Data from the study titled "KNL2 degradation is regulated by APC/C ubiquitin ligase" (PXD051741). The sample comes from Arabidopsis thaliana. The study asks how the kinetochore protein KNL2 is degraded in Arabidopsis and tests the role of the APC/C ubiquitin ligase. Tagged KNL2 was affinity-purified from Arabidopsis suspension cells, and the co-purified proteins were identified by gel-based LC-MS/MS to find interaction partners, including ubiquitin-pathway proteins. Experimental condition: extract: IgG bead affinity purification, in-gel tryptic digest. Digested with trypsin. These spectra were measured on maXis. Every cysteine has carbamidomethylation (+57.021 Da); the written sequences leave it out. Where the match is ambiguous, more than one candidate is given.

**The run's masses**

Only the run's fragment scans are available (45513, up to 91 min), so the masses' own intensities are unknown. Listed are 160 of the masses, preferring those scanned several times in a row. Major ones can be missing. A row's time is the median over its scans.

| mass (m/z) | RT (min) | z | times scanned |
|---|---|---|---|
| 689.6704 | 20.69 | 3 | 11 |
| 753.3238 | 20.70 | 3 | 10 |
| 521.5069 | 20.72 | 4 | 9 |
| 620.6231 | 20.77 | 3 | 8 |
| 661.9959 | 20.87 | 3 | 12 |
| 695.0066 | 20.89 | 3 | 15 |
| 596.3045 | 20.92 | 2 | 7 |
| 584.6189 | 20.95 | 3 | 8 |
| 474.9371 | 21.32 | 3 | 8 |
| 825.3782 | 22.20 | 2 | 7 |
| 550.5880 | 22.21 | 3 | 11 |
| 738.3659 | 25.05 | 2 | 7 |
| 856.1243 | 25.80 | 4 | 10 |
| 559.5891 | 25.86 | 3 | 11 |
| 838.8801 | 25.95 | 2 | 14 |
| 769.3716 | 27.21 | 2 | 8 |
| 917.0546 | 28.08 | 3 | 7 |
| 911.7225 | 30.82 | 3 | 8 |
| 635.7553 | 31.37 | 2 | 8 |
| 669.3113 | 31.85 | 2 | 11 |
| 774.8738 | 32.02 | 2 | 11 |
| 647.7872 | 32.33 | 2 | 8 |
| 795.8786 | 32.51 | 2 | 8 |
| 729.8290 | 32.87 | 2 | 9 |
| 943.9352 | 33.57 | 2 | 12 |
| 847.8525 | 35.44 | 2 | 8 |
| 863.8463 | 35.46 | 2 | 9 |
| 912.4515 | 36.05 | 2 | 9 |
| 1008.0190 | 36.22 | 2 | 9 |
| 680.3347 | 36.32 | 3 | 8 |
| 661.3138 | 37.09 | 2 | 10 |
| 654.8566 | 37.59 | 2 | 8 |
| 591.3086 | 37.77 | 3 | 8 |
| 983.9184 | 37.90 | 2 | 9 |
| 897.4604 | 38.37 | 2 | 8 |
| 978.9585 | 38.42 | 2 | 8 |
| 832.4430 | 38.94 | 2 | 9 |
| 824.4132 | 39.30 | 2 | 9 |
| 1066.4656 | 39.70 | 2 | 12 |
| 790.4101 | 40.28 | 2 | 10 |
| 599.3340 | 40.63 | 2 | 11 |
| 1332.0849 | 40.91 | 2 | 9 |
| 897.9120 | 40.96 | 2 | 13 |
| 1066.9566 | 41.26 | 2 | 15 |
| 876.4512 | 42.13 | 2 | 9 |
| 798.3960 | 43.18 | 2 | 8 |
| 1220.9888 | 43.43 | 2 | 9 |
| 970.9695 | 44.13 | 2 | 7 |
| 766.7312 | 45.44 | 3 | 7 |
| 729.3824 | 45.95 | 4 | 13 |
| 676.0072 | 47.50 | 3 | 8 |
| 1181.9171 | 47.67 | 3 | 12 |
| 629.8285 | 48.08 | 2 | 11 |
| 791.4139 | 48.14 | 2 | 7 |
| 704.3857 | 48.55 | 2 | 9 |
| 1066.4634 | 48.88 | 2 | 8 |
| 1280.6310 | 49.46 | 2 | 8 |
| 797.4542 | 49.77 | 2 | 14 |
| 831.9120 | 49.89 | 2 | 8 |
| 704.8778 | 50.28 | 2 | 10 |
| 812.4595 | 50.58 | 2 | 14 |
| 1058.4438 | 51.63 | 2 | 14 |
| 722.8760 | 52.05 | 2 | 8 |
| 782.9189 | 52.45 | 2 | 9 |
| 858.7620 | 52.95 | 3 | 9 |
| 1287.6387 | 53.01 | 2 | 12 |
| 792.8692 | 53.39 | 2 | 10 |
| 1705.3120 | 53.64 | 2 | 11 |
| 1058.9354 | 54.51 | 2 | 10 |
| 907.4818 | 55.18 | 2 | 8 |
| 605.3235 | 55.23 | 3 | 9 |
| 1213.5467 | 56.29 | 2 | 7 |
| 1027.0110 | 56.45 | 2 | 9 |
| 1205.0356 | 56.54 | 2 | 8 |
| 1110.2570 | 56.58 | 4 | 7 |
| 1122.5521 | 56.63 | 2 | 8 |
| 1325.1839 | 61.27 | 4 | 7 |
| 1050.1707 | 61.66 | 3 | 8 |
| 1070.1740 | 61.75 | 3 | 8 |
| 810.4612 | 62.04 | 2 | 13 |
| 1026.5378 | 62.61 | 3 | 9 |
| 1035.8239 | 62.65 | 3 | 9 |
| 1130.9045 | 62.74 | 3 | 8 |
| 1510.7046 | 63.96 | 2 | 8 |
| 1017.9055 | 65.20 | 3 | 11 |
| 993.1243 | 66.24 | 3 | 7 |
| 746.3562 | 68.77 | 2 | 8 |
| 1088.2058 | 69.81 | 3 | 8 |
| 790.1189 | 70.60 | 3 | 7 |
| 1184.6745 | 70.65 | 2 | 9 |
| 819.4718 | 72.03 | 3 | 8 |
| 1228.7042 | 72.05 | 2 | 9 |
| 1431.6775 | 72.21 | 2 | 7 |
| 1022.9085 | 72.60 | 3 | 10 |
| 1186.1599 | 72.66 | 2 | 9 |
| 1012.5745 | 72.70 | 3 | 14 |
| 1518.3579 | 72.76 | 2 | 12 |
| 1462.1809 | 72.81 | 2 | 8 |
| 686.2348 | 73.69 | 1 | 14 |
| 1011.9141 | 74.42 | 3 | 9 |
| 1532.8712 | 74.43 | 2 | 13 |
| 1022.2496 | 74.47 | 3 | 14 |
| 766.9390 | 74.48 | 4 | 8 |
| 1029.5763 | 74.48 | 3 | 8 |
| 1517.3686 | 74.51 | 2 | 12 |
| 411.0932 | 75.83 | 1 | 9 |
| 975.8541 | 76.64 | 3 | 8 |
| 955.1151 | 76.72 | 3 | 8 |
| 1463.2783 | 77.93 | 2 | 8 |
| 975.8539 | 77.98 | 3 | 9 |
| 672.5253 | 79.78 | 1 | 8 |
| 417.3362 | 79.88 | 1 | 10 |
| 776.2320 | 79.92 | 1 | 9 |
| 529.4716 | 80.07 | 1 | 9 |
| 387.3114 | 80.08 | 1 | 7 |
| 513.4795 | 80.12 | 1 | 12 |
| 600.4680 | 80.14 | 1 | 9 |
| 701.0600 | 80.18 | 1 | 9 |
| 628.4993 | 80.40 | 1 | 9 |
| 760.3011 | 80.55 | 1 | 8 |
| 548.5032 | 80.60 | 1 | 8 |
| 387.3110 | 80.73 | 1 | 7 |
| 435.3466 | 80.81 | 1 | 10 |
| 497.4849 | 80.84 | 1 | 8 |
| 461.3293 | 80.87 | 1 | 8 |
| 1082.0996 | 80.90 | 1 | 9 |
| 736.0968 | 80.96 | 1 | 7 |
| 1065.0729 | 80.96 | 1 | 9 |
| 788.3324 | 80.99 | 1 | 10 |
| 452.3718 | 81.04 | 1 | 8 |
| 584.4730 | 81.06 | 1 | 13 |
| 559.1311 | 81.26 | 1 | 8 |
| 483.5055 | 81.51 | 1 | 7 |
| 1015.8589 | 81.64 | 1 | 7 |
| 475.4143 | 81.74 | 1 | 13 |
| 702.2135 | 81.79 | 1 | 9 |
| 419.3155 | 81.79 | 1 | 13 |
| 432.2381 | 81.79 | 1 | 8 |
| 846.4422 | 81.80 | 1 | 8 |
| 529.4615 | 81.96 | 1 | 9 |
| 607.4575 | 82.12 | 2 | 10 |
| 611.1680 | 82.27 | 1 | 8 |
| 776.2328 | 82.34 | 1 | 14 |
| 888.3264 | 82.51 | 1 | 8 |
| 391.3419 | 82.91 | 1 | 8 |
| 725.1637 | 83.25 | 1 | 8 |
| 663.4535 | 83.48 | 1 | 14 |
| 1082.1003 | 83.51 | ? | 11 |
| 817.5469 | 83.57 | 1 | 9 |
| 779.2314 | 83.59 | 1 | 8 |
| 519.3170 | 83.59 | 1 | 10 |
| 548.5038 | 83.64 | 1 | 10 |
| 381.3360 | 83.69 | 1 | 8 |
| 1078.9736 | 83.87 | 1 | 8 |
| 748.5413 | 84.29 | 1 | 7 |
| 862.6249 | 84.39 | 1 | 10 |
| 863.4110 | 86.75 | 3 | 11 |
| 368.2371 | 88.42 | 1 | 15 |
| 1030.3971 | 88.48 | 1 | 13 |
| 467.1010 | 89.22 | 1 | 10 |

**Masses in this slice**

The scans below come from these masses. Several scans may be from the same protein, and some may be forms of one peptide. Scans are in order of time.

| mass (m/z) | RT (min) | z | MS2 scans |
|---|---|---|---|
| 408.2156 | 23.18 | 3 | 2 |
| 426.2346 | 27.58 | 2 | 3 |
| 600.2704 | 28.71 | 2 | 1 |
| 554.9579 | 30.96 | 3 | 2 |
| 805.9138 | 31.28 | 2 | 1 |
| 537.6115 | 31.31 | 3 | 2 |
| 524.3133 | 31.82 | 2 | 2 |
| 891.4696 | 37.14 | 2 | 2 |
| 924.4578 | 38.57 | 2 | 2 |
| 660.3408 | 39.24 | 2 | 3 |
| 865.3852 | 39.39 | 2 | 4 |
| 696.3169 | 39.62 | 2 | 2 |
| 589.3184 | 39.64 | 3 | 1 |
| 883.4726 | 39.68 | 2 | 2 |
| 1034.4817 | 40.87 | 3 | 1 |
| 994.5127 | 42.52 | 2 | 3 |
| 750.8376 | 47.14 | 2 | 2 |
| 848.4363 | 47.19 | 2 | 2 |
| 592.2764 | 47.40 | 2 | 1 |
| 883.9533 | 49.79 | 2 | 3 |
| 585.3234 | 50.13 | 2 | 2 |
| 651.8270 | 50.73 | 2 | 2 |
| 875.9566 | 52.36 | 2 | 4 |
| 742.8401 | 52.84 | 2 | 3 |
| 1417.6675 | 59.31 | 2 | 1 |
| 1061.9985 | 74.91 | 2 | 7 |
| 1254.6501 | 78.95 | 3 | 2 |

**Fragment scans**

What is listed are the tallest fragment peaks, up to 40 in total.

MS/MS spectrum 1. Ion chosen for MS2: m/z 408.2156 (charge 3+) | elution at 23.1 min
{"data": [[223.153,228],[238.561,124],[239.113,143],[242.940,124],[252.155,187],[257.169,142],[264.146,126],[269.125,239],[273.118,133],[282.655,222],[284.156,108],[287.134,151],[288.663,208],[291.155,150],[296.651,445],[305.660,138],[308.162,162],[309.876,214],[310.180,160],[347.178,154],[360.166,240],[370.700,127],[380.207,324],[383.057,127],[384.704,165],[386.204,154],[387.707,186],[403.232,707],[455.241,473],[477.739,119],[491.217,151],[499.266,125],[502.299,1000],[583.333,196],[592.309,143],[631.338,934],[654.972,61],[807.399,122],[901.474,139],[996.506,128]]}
Peptide candidates:
* HLFGHEVVER - favoured
Source protein: Quinolinate synthase, chloroplastic (QS, Q9FGS4), if the peptide is right
Assigned peaks:
223.153 → a2
287.134 → y2-NH3
296.651 → b5²⁺
380.207 → b3-H2O
384.704 → y6²⁺
386.204 → y3-NH3
403.232 → y3
455.241 → b4
477.739 → y8-H2O²⁺
502.299 → y4
592.309 → b5
631.338 → y5
807.399 → y7-H2O
901.474 → b8-H2O

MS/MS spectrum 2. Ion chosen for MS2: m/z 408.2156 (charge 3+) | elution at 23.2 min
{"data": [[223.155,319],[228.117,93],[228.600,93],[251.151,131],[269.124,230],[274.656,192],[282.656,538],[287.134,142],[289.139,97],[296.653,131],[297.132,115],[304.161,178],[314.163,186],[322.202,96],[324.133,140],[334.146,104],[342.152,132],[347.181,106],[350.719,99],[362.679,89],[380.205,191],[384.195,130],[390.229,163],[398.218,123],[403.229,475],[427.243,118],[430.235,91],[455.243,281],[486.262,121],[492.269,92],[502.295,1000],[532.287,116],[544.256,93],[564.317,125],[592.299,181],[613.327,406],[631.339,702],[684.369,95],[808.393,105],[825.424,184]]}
Peptide candidates:
* HLFGHEVVER - secure
Source protein: Quinolinate synthase, chloroplastic (QS, Q9FGS4)
Assigned peaks:
223.155 → a2
251.151 → b2
287.134 → y2-NH3
296.653 → b5²⁺
304.161 → y2
324.133 → internal GHE
380.205 → b3-H2O
398.218 → b3
403.229 → y3
427.243 → a4
455.243 → b4
502.295 → y4
592.299 → b5
613.327 → y5-H2O
631.339 → y5
808.393 → y7-NH3
825.424 → y7

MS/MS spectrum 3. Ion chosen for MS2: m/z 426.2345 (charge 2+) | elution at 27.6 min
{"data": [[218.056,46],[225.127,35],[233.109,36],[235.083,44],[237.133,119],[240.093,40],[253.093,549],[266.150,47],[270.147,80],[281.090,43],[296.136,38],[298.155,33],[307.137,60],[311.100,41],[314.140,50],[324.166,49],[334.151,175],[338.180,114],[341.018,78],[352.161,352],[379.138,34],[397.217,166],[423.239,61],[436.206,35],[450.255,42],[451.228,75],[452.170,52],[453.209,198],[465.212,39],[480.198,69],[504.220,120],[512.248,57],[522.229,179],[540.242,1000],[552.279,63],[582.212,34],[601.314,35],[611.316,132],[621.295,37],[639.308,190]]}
Peptide candidates: unidentified

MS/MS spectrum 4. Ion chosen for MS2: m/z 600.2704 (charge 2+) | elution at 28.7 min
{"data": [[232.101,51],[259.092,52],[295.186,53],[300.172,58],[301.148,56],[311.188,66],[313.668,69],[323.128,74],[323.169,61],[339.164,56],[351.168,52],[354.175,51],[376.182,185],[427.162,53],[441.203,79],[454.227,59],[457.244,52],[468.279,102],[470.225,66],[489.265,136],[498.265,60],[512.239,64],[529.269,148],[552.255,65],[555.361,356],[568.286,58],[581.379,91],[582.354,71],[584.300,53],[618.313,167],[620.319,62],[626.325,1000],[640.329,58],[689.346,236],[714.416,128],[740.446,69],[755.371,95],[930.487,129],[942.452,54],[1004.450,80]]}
Peptide candidates:
* EEWEPPQER - secure
Source protein: a variant or close relative of Eukaryotic translation initiation factor 3 subunit B (TIF3B1, Q9C5Z1)
Assigned peaks:
259.092 → b2
313.668 → y5²⁺
323.169 → internal PPQ
427.162 → b3-H2O
512.239 → y4-NH3
529.269 → y4
626.325 → y5
755.371 → y6

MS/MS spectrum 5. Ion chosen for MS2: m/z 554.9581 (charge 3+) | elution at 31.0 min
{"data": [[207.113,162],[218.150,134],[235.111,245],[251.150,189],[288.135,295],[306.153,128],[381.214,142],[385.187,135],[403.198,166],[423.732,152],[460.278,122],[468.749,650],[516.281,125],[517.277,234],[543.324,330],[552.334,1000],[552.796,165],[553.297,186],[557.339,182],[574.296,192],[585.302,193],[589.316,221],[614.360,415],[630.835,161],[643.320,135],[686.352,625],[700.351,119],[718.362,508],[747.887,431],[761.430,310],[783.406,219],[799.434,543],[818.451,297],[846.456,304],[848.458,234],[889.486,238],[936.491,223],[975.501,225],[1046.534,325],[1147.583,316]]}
Peptide candidates:
* PASFLTAEKEEEIAK - secure
Source protein: a variant or close relative of Eukaryotic translation initiation factor 3 subunit B (TIF3B1, Q9C5Z1)
Assigned peaks:
218.150 → y2
385.187 → b4-H2O
403.198 → b4
423.732 → y7²⁺
460.278 → y4
516.281 → b5
574.296 → y10²⁺
589.316 → y5
630.835 → y11²⁺
700.351 → y6-H2O
718.362 → y6
747.887 → y13²⁺
783.406 → y14²⁺
846.456 → y7
975.501 → y8
1046.534 → y9
1147.583 → y10

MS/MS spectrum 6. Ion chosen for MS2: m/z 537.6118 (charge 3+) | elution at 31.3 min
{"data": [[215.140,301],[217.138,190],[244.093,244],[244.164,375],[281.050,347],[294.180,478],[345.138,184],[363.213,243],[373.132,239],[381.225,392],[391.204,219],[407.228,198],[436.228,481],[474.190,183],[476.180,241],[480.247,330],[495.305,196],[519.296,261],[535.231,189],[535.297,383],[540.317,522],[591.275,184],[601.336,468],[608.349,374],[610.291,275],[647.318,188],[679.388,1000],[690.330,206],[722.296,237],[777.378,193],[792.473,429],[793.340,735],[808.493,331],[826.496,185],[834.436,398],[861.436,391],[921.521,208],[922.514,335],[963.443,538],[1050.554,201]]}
Peptide candidates:
* TLMTNEEIANIHPK - secure
Source protein: Quinolinate synthase, chloroplastic (QS, Q9FGS4)
Assigned peaks:
215.140 → b2
244.164 → y2
345.138 → internal TNE
363.213 → y3-H2O
373.132 → internal NEE
381.225 → y3
436.228 → internal ANIH
476.180 → internal MTNE
608.349 → y5
679.388 → y6
690.330 → y12-NH3²⁺
792.473 → y7
921.521 → y8
1050.554 → y9

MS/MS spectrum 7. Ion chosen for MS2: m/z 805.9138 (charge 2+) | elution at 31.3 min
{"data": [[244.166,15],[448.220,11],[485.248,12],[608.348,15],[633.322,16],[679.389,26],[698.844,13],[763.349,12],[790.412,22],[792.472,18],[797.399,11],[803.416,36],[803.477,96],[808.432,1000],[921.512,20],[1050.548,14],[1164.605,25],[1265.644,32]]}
Same neutral mass as scan 6, in a different charge state and at about the same time. The peaks in common include that scan's y2, y5, y6, y7, y8 and y9.
Peptide candidates:
* TLMTNEEIANIHPK - probable
Source protein: Quinolinate synthase, chloroplastic (QS, Q9FGS4)
Assigned peaks:
244.166 → y2
608.348 → y5
633.322 → y11²⁺
679.389 → y6
698.844 → y12²⁺
792.472 → y7
797.399 → precursor-NH3²⁺
921.512 → y8
1050.548 → y9
1164.605 → y10
1265.644 → y11

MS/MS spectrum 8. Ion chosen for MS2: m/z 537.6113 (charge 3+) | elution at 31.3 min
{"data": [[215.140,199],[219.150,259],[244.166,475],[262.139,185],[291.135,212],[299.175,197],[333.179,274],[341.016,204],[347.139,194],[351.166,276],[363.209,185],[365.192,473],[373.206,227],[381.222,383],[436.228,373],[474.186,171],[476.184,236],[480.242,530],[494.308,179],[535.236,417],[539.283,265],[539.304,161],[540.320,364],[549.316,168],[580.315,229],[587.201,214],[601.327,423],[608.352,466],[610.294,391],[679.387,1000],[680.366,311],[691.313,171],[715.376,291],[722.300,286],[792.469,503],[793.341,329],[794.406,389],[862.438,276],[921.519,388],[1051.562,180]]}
Same neutral mass as scan 7, at another charge and at about the same time. Recurring here: that scan's y2, y5, y6, y7 and y8.
Peptide candidates:
* TLMTNEEIANIHPK - secure
Source protein: Quinolinate synthase, chloroplastic (QS, Q9FGS4)
Assigned peaks:
215.140 → b2
244.166 → y2
347.139 → internal MTN
365.192 → internal NIH
381.222 → y3
436.228 → internal ANIH
474.186 → internal TNEE
476.184 → internal MTNE
494.308 → y4
608.352 → y5
679.387 → y6
792.469 → y7
921.519 → y8

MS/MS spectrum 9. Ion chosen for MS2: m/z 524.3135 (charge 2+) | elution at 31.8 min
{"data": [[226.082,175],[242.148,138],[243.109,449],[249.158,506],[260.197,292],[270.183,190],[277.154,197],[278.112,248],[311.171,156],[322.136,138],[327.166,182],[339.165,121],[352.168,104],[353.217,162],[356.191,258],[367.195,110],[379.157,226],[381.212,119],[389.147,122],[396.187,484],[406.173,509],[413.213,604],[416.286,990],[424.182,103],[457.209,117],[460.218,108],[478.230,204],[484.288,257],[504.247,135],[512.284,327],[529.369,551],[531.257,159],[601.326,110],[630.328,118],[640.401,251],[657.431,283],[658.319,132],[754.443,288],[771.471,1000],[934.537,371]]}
Peptide candidates:
* IYNQLGVIK - secure
Source protein: Eukaryotic translation initiation factor 3 subunit B (TIF3B1, Q9C5Z1)
Assigned peaks:
242.148 → internal QL
243.109 → internal NQ
249.158 → a2
260.197 → y2
270.183 → internal LGV
277.154 → b2
278.112 → internal YN
356.191 → internal NQL
406.173 → internal YNQ
413.213 → internal NQLG
416.286 → y4
529.369 → y5
640.401 → y6-NH3
657.431 → y6
754.443 → y7-NH3
771.471 → y7
934.537 → y8

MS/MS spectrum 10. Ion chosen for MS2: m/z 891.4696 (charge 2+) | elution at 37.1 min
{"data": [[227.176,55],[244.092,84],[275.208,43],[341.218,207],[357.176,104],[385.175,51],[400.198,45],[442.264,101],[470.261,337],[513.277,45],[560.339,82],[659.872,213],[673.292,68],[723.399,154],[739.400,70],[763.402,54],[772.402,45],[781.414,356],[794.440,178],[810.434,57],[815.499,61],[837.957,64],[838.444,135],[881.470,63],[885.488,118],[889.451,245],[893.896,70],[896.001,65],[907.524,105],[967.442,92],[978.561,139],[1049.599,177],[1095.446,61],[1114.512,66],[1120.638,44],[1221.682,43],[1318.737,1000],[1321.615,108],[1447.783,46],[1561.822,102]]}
Peptide candidates:
* LKVEVVFPVSSDSM(ox)TK - uncertain
Source protein: Quinolinate synthase, chloroplastic (QS, Q9FGS4), if the peptide is right
Assigned peaks:
815.499 → b7
967.442 → y9
1114.512 → y10

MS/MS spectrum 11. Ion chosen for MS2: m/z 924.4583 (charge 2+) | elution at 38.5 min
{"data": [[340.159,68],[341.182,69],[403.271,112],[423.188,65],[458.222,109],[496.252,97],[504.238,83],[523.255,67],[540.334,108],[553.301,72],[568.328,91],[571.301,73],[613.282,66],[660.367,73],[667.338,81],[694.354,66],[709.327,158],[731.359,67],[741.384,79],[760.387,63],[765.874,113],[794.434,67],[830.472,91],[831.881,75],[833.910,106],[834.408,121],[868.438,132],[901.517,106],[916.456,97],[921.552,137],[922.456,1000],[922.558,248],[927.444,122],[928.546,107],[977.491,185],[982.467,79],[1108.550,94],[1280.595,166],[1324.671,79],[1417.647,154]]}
Peptide candidates:
* FAVIHGDQPRPDVSFY - secure
Source protein: Eukaryotic translation initiation factor 3 subunit B (TIF3B1, Q9C5Z1)
Assigned peaks:
540.334 → a5
568.328 → b5
667.338 → b12²⁺
709.327 → y12²⁺
760.387 → b14²⁺
765.874 → y13²⁺
833.910 → b15²⁺
834.408 → b15²⁺ iso1
868.438 → b8
1108.550 → y9
1280.595 → y11
1417.647 → y12

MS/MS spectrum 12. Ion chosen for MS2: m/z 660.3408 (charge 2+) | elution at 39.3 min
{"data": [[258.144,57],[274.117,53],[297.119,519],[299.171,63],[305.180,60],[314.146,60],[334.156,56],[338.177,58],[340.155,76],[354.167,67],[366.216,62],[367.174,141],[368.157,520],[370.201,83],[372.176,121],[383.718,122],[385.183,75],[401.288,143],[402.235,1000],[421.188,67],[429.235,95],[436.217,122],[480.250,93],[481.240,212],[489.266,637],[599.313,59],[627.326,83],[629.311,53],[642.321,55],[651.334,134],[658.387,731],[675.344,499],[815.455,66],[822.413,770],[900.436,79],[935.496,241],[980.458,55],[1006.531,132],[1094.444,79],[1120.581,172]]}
Peptide candidates:
* QANALFWSPTGK - secure
Source protein: Eukaryotic translation initiation factor 3 subunit B (TIF3B1, Q9C5Z1)
Assigned peaks:
274.117 → internal WS
297.119 → b3-NH3
299.171 → internal NAL
305.180 → y3
314.146 → b3
334.156 → internal FW
338.177 → y6²⁺
367.174 → b4-H2O
368.157 → b4-NH3
385.183 → b4
402.235 → y4
421.188 → internal FWS
480.250 → b5-H2O
481.240 → b5-NH3
489.266 → y5
627.326 → b6-H2O
651.334 → precursor-H2O²⁺
675.344 → y6
822.413 → y7
900.436 → b8-H2O
935.496 → y8
1006.531 → y9
1120.581 → y10

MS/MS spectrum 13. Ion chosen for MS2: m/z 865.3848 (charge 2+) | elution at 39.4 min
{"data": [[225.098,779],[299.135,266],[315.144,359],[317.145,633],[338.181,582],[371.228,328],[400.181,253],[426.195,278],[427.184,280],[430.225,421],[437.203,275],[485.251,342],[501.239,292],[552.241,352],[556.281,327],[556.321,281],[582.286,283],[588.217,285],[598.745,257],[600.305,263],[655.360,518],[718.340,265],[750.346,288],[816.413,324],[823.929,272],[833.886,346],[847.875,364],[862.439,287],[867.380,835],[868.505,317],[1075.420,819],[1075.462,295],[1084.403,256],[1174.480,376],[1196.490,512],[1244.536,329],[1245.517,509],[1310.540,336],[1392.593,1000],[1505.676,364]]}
Peptide candidates:
* SHIFAVNM(ox)FDDFDR - probable
Source protein: Eukaryotic translation initiation factor 3 subunit B (TIF3B1, Q9C5Z1)
Assigned peaks:
225.098 → b2
338.181 → b3
485.251 → b4
552.241 → y4
556.281 → b5
655.360 → b6
1075.420 → y8
1174.480 → y9
1245.517 → y10
1392.593 → y11
1505.676 → y12

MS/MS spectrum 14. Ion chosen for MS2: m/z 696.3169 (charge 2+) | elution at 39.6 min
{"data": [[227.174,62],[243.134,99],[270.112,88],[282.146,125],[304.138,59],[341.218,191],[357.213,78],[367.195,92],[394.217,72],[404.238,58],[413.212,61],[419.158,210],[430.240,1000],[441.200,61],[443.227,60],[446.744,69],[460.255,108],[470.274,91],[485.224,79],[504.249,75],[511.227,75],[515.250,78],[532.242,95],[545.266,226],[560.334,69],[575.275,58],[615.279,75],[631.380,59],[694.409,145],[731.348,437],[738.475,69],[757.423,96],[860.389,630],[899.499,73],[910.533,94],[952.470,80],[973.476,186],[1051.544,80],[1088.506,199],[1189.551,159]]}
Peptide candidates:
* MATDIEWDPTGR - secure
Source protein: Eukaryotic translation initiation factor 3 subunit B (TIF3B1, Q9C5Z1)
Assigned peaks:
243.134 → internal IE
304.138 → b3
413.212 → y4-NH3
419.158 → b4
430.240 → y4
504.249 → a5
532.242 → b5
545.266 → y5
731.348 → y6
860.389 → y7
973.476 → y8
1088.506 → y9
1189.551 → y10

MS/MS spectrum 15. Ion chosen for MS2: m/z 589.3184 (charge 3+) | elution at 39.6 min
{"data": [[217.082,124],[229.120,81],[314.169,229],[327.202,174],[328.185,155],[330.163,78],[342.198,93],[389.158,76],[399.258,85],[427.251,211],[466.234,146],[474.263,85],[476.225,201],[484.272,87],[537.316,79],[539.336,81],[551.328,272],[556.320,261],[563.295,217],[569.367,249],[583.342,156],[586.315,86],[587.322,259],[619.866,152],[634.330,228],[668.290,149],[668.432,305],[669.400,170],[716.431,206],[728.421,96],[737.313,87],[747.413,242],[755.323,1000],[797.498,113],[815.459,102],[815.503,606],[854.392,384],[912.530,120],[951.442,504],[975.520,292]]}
Peptide candidates:
* LKVEVVFPVSSDSMTK - probable
Source protein: Quinolinate synthase, chloroplastic (QS, Q9FGS4)
Assigned peaks:
328.185 → internal VEV
427.251 → internal VEVV
466.234 → y4
476.225 → y9²⁺
569.367 → b5
668.290 → y6
668.432 → b6
737.313 → y7-H2O
755.323 → y7
797.498 → b7-H2O
815.503 → b7
854.392 → y8
951.442 → y9

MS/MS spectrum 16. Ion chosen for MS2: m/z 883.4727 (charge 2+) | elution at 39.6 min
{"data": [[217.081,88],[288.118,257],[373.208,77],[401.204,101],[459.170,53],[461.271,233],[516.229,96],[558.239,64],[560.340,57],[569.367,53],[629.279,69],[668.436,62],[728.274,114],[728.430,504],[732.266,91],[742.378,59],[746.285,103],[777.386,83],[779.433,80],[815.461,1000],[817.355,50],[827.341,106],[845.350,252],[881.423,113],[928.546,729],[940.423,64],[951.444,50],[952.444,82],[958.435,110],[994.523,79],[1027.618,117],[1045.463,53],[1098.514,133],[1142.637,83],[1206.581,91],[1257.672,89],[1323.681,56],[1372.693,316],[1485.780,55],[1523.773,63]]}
The same neutral mass as scan 15, at another charge and at about the same time. Recurring here: that scan's b5, b6 and y9.
Peptide candidates:
* LKVEVVFPVSSDSMTK - uncertain
Source protein: Quinolinate synthase, chloroplastic (QS, Q9FGS4), if the peptide is right
Assigned peaks:
569.367 → b5
668.436 → b6
951.444 → y9
1098.514 → y10

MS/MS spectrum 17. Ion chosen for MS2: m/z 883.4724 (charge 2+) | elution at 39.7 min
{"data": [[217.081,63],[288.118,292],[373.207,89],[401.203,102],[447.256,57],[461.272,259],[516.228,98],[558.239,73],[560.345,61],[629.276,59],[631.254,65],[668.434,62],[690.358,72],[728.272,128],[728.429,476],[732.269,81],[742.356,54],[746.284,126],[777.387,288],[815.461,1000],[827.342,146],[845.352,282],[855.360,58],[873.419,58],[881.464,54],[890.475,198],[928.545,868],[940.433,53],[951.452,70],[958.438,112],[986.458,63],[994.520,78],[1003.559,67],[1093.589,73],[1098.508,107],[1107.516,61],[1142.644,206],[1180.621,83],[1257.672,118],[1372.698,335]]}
Peptide candidates:
* LKVEVVFPVSSDSMTK - uncertain
Source protein: Quinolinate synthase, chloroplastic (QS, Q9FGS4), if the peptide is right
Assigned peaks:
668.434 → b6
951.452 → y9
1098.508 → y10

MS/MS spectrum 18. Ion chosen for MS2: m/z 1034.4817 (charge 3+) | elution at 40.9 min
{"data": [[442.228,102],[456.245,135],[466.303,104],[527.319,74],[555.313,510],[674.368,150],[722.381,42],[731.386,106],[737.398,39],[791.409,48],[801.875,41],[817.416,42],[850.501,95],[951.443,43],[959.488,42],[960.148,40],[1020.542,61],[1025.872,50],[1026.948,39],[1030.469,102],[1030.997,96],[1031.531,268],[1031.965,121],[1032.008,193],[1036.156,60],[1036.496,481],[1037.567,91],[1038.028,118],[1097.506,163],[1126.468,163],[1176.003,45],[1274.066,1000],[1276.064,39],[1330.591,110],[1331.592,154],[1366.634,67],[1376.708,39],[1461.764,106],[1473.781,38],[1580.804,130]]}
Peptide candidates:
* VGDVALPVVPGVAGGEGCSIHGGCASCPYMK - uncertain
Source protein: Quinolinate synthase, chloroplastic (QS, Q9FGS4), if the peptide is right
Assigned peaks:
442.228 → b5
527.319 → a6
555.313 → b6
850.501 → b9
1126.468 → y22²⁺
1176.003 → y23²⁺
1274.066 → y25²⁺

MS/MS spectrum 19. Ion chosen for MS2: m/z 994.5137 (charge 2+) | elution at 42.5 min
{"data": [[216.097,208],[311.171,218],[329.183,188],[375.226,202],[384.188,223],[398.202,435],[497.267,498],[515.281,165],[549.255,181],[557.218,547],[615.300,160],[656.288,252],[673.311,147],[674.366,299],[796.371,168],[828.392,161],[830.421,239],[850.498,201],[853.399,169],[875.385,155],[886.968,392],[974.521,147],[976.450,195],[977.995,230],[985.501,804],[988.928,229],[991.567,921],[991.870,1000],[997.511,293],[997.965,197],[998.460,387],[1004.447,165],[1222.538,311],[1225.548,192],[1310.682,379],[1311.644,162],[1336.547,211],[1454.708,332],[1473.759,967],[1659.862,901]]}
Peptide candidates:
* NTISVYETETFSLIDKK - probable
Source protein: Eukaryotic translation initiation factor 3 subunit B (TIF3B1, Q9C5Z1)
Assigned peaks:
216.097 → b2
311.171 → b3-H2O
329.183 → b3
398.202 → b4-H2O
497.267 → b5-H2O
515.281 → b5
830.421 → y14²⁺
850.498 → y7
886.968 → y15²⁺
985.501 → precursor-H2O²⁺
1310.682 → y11
1473.759 → y12
1659.862 → y14

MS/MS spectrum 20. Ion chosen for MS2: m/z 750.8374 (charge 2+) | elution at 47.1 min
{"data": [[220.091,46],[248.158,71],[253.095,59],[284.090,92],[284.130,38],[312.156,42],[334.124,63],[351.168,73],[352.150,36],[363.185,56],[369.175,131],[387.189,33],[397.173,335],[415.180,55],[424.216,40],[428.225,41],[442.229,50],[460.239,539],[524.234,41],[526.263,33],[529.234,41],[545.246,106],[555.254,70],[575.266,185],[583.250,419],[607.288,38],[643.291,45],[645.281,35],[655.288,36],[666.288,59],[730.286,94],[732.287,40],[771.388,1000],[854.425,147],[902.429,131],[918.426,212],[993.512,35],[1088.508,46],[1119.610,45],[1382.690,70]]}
Peptide candidates:
* EN(-nh3)GLWM(ox)PVDPDTK - favoured
Source protein: Eukaryotic translation initiation factor 3 subunit B (TIF3B1, Q9C5Z1), if the peptide is right
Assigned peaks:
248.158 → y2
284.090 → b3
312.156 → internal PVD
334.124 → internal WM(ox)
363.185 → y3
369.175 → a4
397.173 → b4
442.229 → y4-H2O
460.239 → y4
524.234 → internal PVDPD
555.254 → a5
575.266 → y5
583.250 → b5
666.288 → b6-CH4SO
730.286 → b6
771.388 → y7
854.425 → y8-CH4SO
918.426 → y8

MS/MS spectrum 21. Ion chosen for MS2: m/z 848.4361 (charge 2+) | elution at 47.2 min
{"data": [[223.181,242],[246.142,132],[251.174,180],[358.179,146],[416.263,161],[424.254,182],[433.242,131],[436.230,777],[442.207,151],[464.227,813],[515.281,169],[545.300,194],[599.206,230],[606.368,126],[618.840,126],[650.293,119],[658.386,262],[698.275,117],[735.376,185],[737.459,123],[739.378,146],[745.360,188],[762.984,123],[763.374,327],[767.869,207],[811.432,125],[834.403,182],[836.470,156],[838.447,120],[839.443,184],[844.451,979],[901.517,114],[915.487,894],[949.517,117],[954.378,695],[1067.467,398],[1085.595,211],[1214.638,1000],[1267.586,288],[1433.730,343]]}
Peptide candidates: not identified

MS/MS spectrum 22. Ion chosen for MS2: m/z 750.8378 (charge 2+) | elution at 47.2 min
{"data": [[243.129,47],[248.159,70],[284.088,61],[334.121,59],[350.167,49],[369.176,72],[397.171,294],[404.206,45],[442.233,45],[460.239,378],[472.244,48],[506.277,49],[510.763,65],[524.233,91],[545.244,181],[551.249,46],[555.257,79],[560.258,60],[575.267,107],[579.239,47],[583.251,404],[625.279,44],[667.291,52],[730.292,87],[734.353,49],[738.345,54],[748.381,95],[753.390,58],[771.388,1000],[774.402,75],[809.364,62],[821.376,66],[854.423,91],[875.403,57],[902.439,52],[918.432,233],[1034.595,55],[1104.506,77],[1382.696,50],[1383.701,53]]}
Peptide candidates:
* EN(-nh3)GLWM(ox)PVDPDTK - favoured
Source protein: Eukaryotic translation initiation factor 3 subunit B (TIF3B1, Q9C5Z1), if the peptide is right
Assigned peaks:
248.159 → y2
284.088 → b3
334.121 → internal WM(ox)
369.176 → a4
397.171 → b4
442.233 → y4-H2O
460.239 → y4
524.233 → internal PVDPD
555.257 → a5
575.267 → y5
583.251 → b5
625.279 → internal PVDPDT
730.292 → b6
771.388 → y7
854.423 → y8-CH4SO
918.432 → y8
1104.506 → y9

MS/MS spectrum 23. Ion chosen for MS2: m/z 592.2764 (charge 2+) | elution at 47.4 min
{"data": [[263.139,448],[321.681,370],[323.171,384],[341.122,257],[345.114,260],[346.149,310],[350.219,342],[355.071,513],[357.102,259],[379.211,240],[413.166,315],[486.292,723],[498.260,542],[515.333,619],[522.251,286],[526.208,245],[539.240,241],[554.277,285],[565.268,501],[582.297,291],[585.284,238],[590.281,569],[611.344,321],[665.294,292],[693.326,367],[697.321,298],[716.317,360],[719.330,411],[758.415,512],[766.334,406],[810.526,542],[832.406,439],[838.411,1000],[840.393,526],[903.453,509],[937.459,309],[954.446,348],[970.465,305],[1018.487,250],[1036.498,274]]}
Peptide candidates: no reliable match

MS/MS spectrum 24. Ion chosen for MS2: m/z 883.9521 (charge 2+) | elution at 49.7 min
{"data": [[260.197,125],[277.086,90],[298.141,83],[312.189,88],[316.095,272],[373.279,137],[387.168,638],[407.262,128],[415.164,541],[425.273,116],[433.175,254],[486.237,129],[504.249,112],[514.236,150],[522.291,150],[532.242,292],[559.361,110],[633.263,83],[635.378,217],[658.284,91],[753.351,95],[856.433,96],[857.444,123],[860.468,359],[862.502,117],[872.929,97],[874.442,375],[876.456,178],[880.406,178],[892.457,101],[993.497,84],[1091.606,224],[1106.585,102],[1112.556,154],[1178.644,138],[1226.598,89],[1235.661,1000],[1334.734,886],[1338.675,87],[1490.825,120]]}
Peptide candidates:
* EM(ox)GVVGSTQNILDFIK - secure
Source protein: Quinolinate synthase, chloroplastic (QS, Q9FGS4)
Assigned peaks:
260.197 → y2
277.086 → b2
316.095 → b3-H2O
407.262 → y3
415.164 → b4-H2O
433.175 → b4
504.249 → a5
514.236 → b5-H2O
522.291 → y4
532.242 → b5
635.378 → y5
658.284 → b7-H2O
862.502 → y7
1091.606 → y9
1178.644 → y10
1235.661 → y11
1334.734 → y12
1490.825 → y14

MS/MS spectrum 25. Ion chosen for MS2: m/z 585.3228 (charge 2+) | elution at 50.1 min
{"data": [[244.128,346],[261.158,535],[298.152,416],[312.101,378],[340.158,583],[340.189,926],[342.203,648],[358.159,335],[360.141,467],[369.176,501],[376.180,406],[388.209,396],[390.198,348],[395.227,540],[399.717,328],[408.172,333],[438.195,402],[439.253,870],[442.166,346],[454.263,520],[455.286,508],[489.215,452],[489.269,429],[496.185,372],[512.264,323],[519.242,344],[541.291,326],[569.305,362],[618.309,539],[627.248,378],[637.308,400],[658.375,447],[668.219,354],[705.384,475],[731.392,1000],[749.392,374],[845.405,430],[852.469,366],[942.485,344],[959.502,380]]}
Peptide candidates:
* PIEVLELDNK - secure
Source protein: Eukaryotic translation initiation factor 3 subunit B (TIF3B1, Q9C5Z1)
Assigned peaks:
244.128 → y2-NH3
261.158 → y2
340.189 → b3
342.203 → internal IEV
358.159 → internal ELD
376.180 → y3
439.253 → b4
455.286 → internal IEVL
489.269 → y4
618.309 → y5
731.392 → y6
942.485 → y8-NH3
959.502 → y8

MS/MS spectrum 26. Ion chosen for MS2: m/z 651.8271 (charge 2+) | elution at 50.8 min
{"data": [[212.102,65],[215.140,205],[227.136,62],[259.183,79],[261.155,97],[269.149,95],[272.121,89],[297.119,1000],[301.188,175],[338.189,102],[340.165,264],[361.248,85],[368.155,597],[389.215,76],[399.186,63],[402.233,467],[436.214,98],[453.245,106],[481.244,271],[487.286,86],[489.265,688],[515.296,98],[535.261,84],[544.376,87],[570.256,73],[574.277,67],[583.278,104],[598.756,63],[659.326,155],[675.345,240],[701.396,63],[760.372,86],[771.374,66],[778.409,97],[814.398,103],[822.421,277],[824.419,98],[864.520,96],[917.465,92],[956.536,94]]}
Against scan 12, this peptide measures about 17.03 Da lighter. Shared peaks include scan 12's y4, y5, y6 and y7. Shifted by that mass: that scan's b3 to 297.119, b4 to 368.155.
Peptide candidates:
* (pyro)-QANALFWSPTGK - secure
Source protein: Eukaryotic translation initiation factor 3 subunit B (TIF3B1, Q9C5Z1)
Assigned peaks:
297.119 → b3
368.155 → b4
402.233 → y4
453.245 → a5
481.244 → b5
489.265 → y5
675.345 → y6
814.398 → b7
822.421 → y7

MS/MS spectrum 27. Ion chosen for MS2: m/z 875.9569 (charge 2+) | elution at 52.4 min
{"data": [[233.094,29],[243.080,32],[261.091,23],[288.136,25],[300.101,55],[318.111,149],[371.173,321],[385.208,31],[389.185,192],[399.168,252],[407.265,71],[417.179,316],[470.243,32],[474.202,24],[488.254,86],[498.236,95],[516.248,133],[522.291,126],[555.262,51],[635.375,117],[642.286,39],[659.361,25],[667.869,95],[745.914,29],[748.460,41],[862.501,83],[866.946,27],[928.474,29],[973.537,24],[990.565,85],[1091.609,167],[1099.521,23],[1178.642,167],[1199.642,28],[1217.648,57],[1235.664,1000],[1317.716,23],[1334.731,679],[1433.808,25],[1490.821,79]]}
Compared with scan 24, the neutral mass is about 15.99 Da lighter. Shared peaks include scan 24's y4, y5, y7, y9, y10, y11, y12 and y14. Shifted by that mass: that scan's b2 to 261.091, b4 to 417.179, b5 to 516.248.
Peptide candidates:
* EMGVVGSTQNILDFIK - secure
Source protein: Quinolinate synthase, chloroplastic (QS, Q9FGS4)
Assigned peaks:
233.094 → a2
243.080 → b2-H2O
261.091 → b2
288.136 → internal MGV
300.101 → b3-H2O
318.111 → b3
389.185 → a4
399.168 → b4-H2O
407.265 → y3
417.179 → b4
488.254 → a5
498.236 → b5-H2O
516.248 → b5
522.291 → y4
555.262 → b6-H2O
635.375 → y5
642.286 → b7-H2O
659.361 → y12-NH3²⁺
667.869 → y12²⁺
745.914 → y14²⁺
748.460 → y6
862.501 → y7
866.946 → precursor-H2O²⁺
973.537 → y8-NH3
990.565 → y8
1091.609 → y9
1178.642 → y10
1217.648 → y11-H2O
1235.664 → y11
1317.716 → y12-NH3
1334.731 → y12
1433.808 → y13
1490.821 → y14

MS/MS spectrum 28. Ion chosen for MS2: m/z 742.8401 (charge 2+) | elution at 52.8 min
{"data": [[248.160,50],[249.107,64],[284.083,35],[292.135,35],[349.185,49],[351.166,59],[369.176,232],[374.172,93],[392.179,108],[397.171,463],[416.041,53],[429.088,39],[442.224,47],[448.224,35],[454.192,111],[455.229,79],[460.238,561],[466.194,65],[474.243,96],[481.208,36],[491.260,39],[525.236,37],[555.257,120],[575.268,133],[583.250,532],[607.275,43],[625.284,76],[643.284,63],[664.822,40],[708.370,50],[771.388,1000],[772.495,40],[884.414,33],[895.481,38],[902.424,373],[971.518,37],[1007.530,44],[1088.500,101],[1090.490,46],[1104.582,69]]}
Peptide candidates:
* EN(-nh3)GLWMPVDPDTK - favoured
Source protein: Eukaryotic translation initiation factor 3 subunit B (TIF3B1, Q9C5Z1), if the peptide is right
Assigned peaks:
248.160 → y2
284.083 → b3
369.176 → a4
397.171 → b4
442.224 → y4-H2O
460.238 → y4
555.257 → a5
575.268 → y5
583.250 → b5
625.284 → internal PVDPDT
771.388 → y7
884.414 → y8-H2O
902.424 → y8
1088.500 → y9

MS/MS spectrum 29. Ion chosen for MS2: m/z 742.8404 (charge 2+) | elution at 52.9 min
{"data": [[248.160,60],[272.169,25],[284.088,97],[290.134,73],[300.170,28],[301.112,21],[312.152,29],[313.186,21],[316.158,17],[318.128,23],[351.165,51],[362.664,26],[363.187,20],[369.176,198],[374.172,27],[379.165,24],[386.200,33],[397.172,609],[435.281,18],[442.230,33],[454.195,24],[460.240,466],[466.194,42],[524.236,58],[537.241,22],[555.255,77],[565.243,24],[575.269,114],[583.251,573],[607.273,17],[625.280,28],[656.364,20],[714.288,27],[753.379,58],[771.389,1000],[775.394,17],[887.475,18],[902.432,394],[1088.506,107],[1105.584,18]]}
Peptide candidates:
* EN(-nh3)GLWMPVDPDTK - favoured
Source protein: Eukaryotic translation initiation factor 3 subunit B (TIF3B1, Q9C5Z1), if the peptide is right
Assigned peaks:
248.160 → y2
284.088 → b3
290.134 → internal WM-CO
300.170 → internal LW
318.128 → internal WM
363.187 → y3
369.176 → a4
379.165 → b4-H2O
386.200 → y7²⁺
397.172 → b4
442.230 → y4-H2O
460.240 → y4
524.236 → internal PVDPD
555.255 → a5
565.243 → b5-H2O
575.269 → y5
583.251 → b5
625.280 → internal PVDPDT
714.288 → b6
753.379 → y7-H2O
771.389 → y7
902.432 → y8
1088.506 → y9

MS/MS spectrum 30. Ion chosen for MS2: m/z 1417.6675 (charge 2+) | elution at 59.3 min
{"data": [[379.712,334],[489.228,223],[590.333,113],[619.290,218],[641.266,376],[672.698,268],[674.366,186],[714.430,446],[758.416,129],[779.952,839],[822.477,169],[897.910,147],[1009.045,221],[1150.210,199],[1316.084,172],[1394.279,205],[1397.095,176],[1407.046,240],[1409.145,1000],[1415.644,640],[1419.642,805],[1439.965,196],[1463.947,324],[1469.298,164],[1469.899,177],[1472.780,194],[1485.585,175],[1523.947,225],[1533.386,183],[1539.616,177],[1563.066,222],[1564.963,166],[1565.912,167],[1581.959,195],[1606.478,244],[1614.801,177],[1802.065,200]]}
Peptide candidates: no peptide assigned

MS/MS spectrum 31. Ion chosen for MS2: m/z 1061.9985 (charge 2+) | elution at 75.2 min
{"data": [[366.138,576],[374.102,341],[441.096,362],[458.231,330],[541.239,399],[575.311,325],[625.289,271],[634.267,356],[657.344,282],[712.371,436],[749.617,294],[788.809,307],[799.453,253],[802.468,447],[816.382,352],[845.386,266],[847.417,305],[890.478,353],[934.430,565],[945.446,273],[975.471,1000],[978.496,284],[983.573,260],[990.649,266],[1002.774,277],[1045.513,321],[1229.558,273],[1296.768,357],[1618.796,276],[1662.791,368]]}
Peptide candidates:
* EVEFEDLIDVTEEIVQES - probable
Source protein: Eukaryotic translation initiation factor 3 subunit B (TIF3B1, Q9C5Z1)
Assigned peaks:
575.311 → y5
634.267 → b5
934.430 → y8
975.471 → b8
1618.796 → y14

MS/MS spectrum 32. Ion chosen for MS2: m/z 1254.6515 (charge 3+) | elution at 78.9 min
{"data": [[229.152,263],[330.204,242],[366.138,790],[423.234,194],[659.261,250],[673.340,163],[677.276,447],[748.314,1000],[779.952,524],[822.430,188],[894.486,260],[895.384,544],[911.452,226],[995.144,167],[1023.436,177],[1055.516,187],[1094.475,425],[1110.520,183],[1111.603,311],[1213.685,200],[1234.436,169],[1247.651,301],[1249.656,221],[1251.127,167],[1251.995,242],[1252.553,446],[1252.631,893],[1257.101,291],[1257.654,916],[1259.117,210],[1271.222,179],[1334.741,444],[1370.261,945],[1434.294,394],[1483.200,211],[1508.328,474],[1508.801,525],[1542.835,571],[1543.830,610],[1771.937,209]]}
Peptide candidates:
* (ac)-ADAETFAFQAEINQLLSLIINTFYSNKEIFLR - uncertain
Source protein: Heat shock protein 90-2 (HSP90-2, P55737) (or a close relative), if the peptide is right
Assigned peaks:
659.261 → b6-H2O
677.276 → b6
748.314 → b7
895.384 → b8
1023.436 → b9
1094.475 → b10
1213.685 → y20²⁺
1334.741 → y22²⁺
1370.261 → y23²⁺
1434.294 → y24²⁺

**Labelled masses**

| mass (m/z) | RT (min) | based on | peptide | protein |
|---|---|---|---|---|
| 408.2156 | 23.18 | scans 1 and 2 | HLFGHEVVER | QS |
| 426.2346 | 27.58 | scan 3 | no label | - |
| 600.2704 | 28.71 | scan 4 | EEWEPPQER | a variant or close relative of TIF3B1 |
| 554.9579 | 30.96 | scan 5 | PASFLTAEKEEEIAK | a variant or close relative of TIF3B1 |
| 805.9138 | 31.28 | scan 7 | TLMTNEEIANIHPK | QS |
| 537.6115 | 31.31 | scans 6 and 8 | TLMTNEEIANIHPK | QS |
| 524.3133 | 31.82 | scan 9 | IYNQLGVIK | TIF3B1 |
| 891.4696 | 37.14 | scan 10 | LKVEVVFPVSSDSM(ox)TK (uncertain) | QS, if the peptide is right |
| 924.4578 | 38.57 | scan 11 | FAVIHGDQPRPDVSFY | TIF3B1 |
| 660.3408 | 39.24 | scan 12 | QANALFWSPTGK | TIF3B1 |
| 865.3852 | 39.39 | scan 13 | SHIFAVNM(ox)FDDFDR | TIF3B1 |
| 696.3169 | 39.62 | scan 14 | MATDIEWDPTGR | TIF3B1 |
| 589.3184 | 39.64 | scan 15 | LKVEVVFPVSSDSMTK | QS |
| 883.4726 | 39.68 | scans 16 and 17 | LKVEVVFPVSSDSMTK (uncertain) | QS, if the peptide is right |
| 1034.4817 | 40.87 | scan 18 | VGDVALPVVPGVAGGEGCSIHGGCASCPYMK (uncertain) | QS, if the peptide is right |
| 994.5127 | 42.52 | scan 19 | NTISVYETETFSLIDKK | TIF3B1 |
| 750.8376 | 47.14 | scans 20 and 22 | EN(-nh3)GLWM(ox)PVDPDTK (uncertain) | TIF3B1, if the peptide is right |
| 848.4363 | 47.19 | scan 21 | no label | - |
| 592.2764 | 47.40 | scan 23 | no label | - |
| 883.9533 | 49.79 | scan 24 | EM(ox)GVVGSTQNILDFIK | QS |
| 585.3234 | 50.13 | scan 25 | PIEVLELDNK | TIF3B1 |
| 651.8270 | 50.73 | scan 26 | (pyro)-QANALFWSPTGK | TIF3B1 |
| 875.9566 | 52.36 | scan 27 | EMGVVGSTQNILDFIK | QS |
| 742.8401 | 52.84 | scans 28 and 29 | EN(-nh3)GLWMPVDPDTK (uncertain) | TIF3B1, if the peptide is right |
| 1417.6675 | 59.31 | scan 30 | no label | - |
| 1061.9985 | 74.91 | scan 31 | EVEFEDLIDVTEEIVQES | TIF3B1 |
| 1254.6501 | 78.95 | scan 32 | (ac)-ADAETFAFQAEINQLLSLIINTFYSNKEIFLR (uncertain) | HSP90-2 (or a close relative), if the peptide is right |

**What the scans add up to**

- Scans 2, 6, 7, 8, 15, 24 and 27: 4 peptides of Quinolinate synthase, chloroplastic (QS, Q9FGS4). These scans cover residues 450-463, 488-497, 528-543 and 588-603 of its 718 residues. Scans 1, 10, 16, 17 and 18 may belong here too.
- Scans 4, 5, 9, 11, 12, 13, 14, 19, 25, 26 and 31: 10 peptides of Eukaryotic translation initiation factor 3 subunit B (TIF3B1, Q9C5Z1) or of its close relatives. Scans 20, 22, 28 and 29 may belong here too.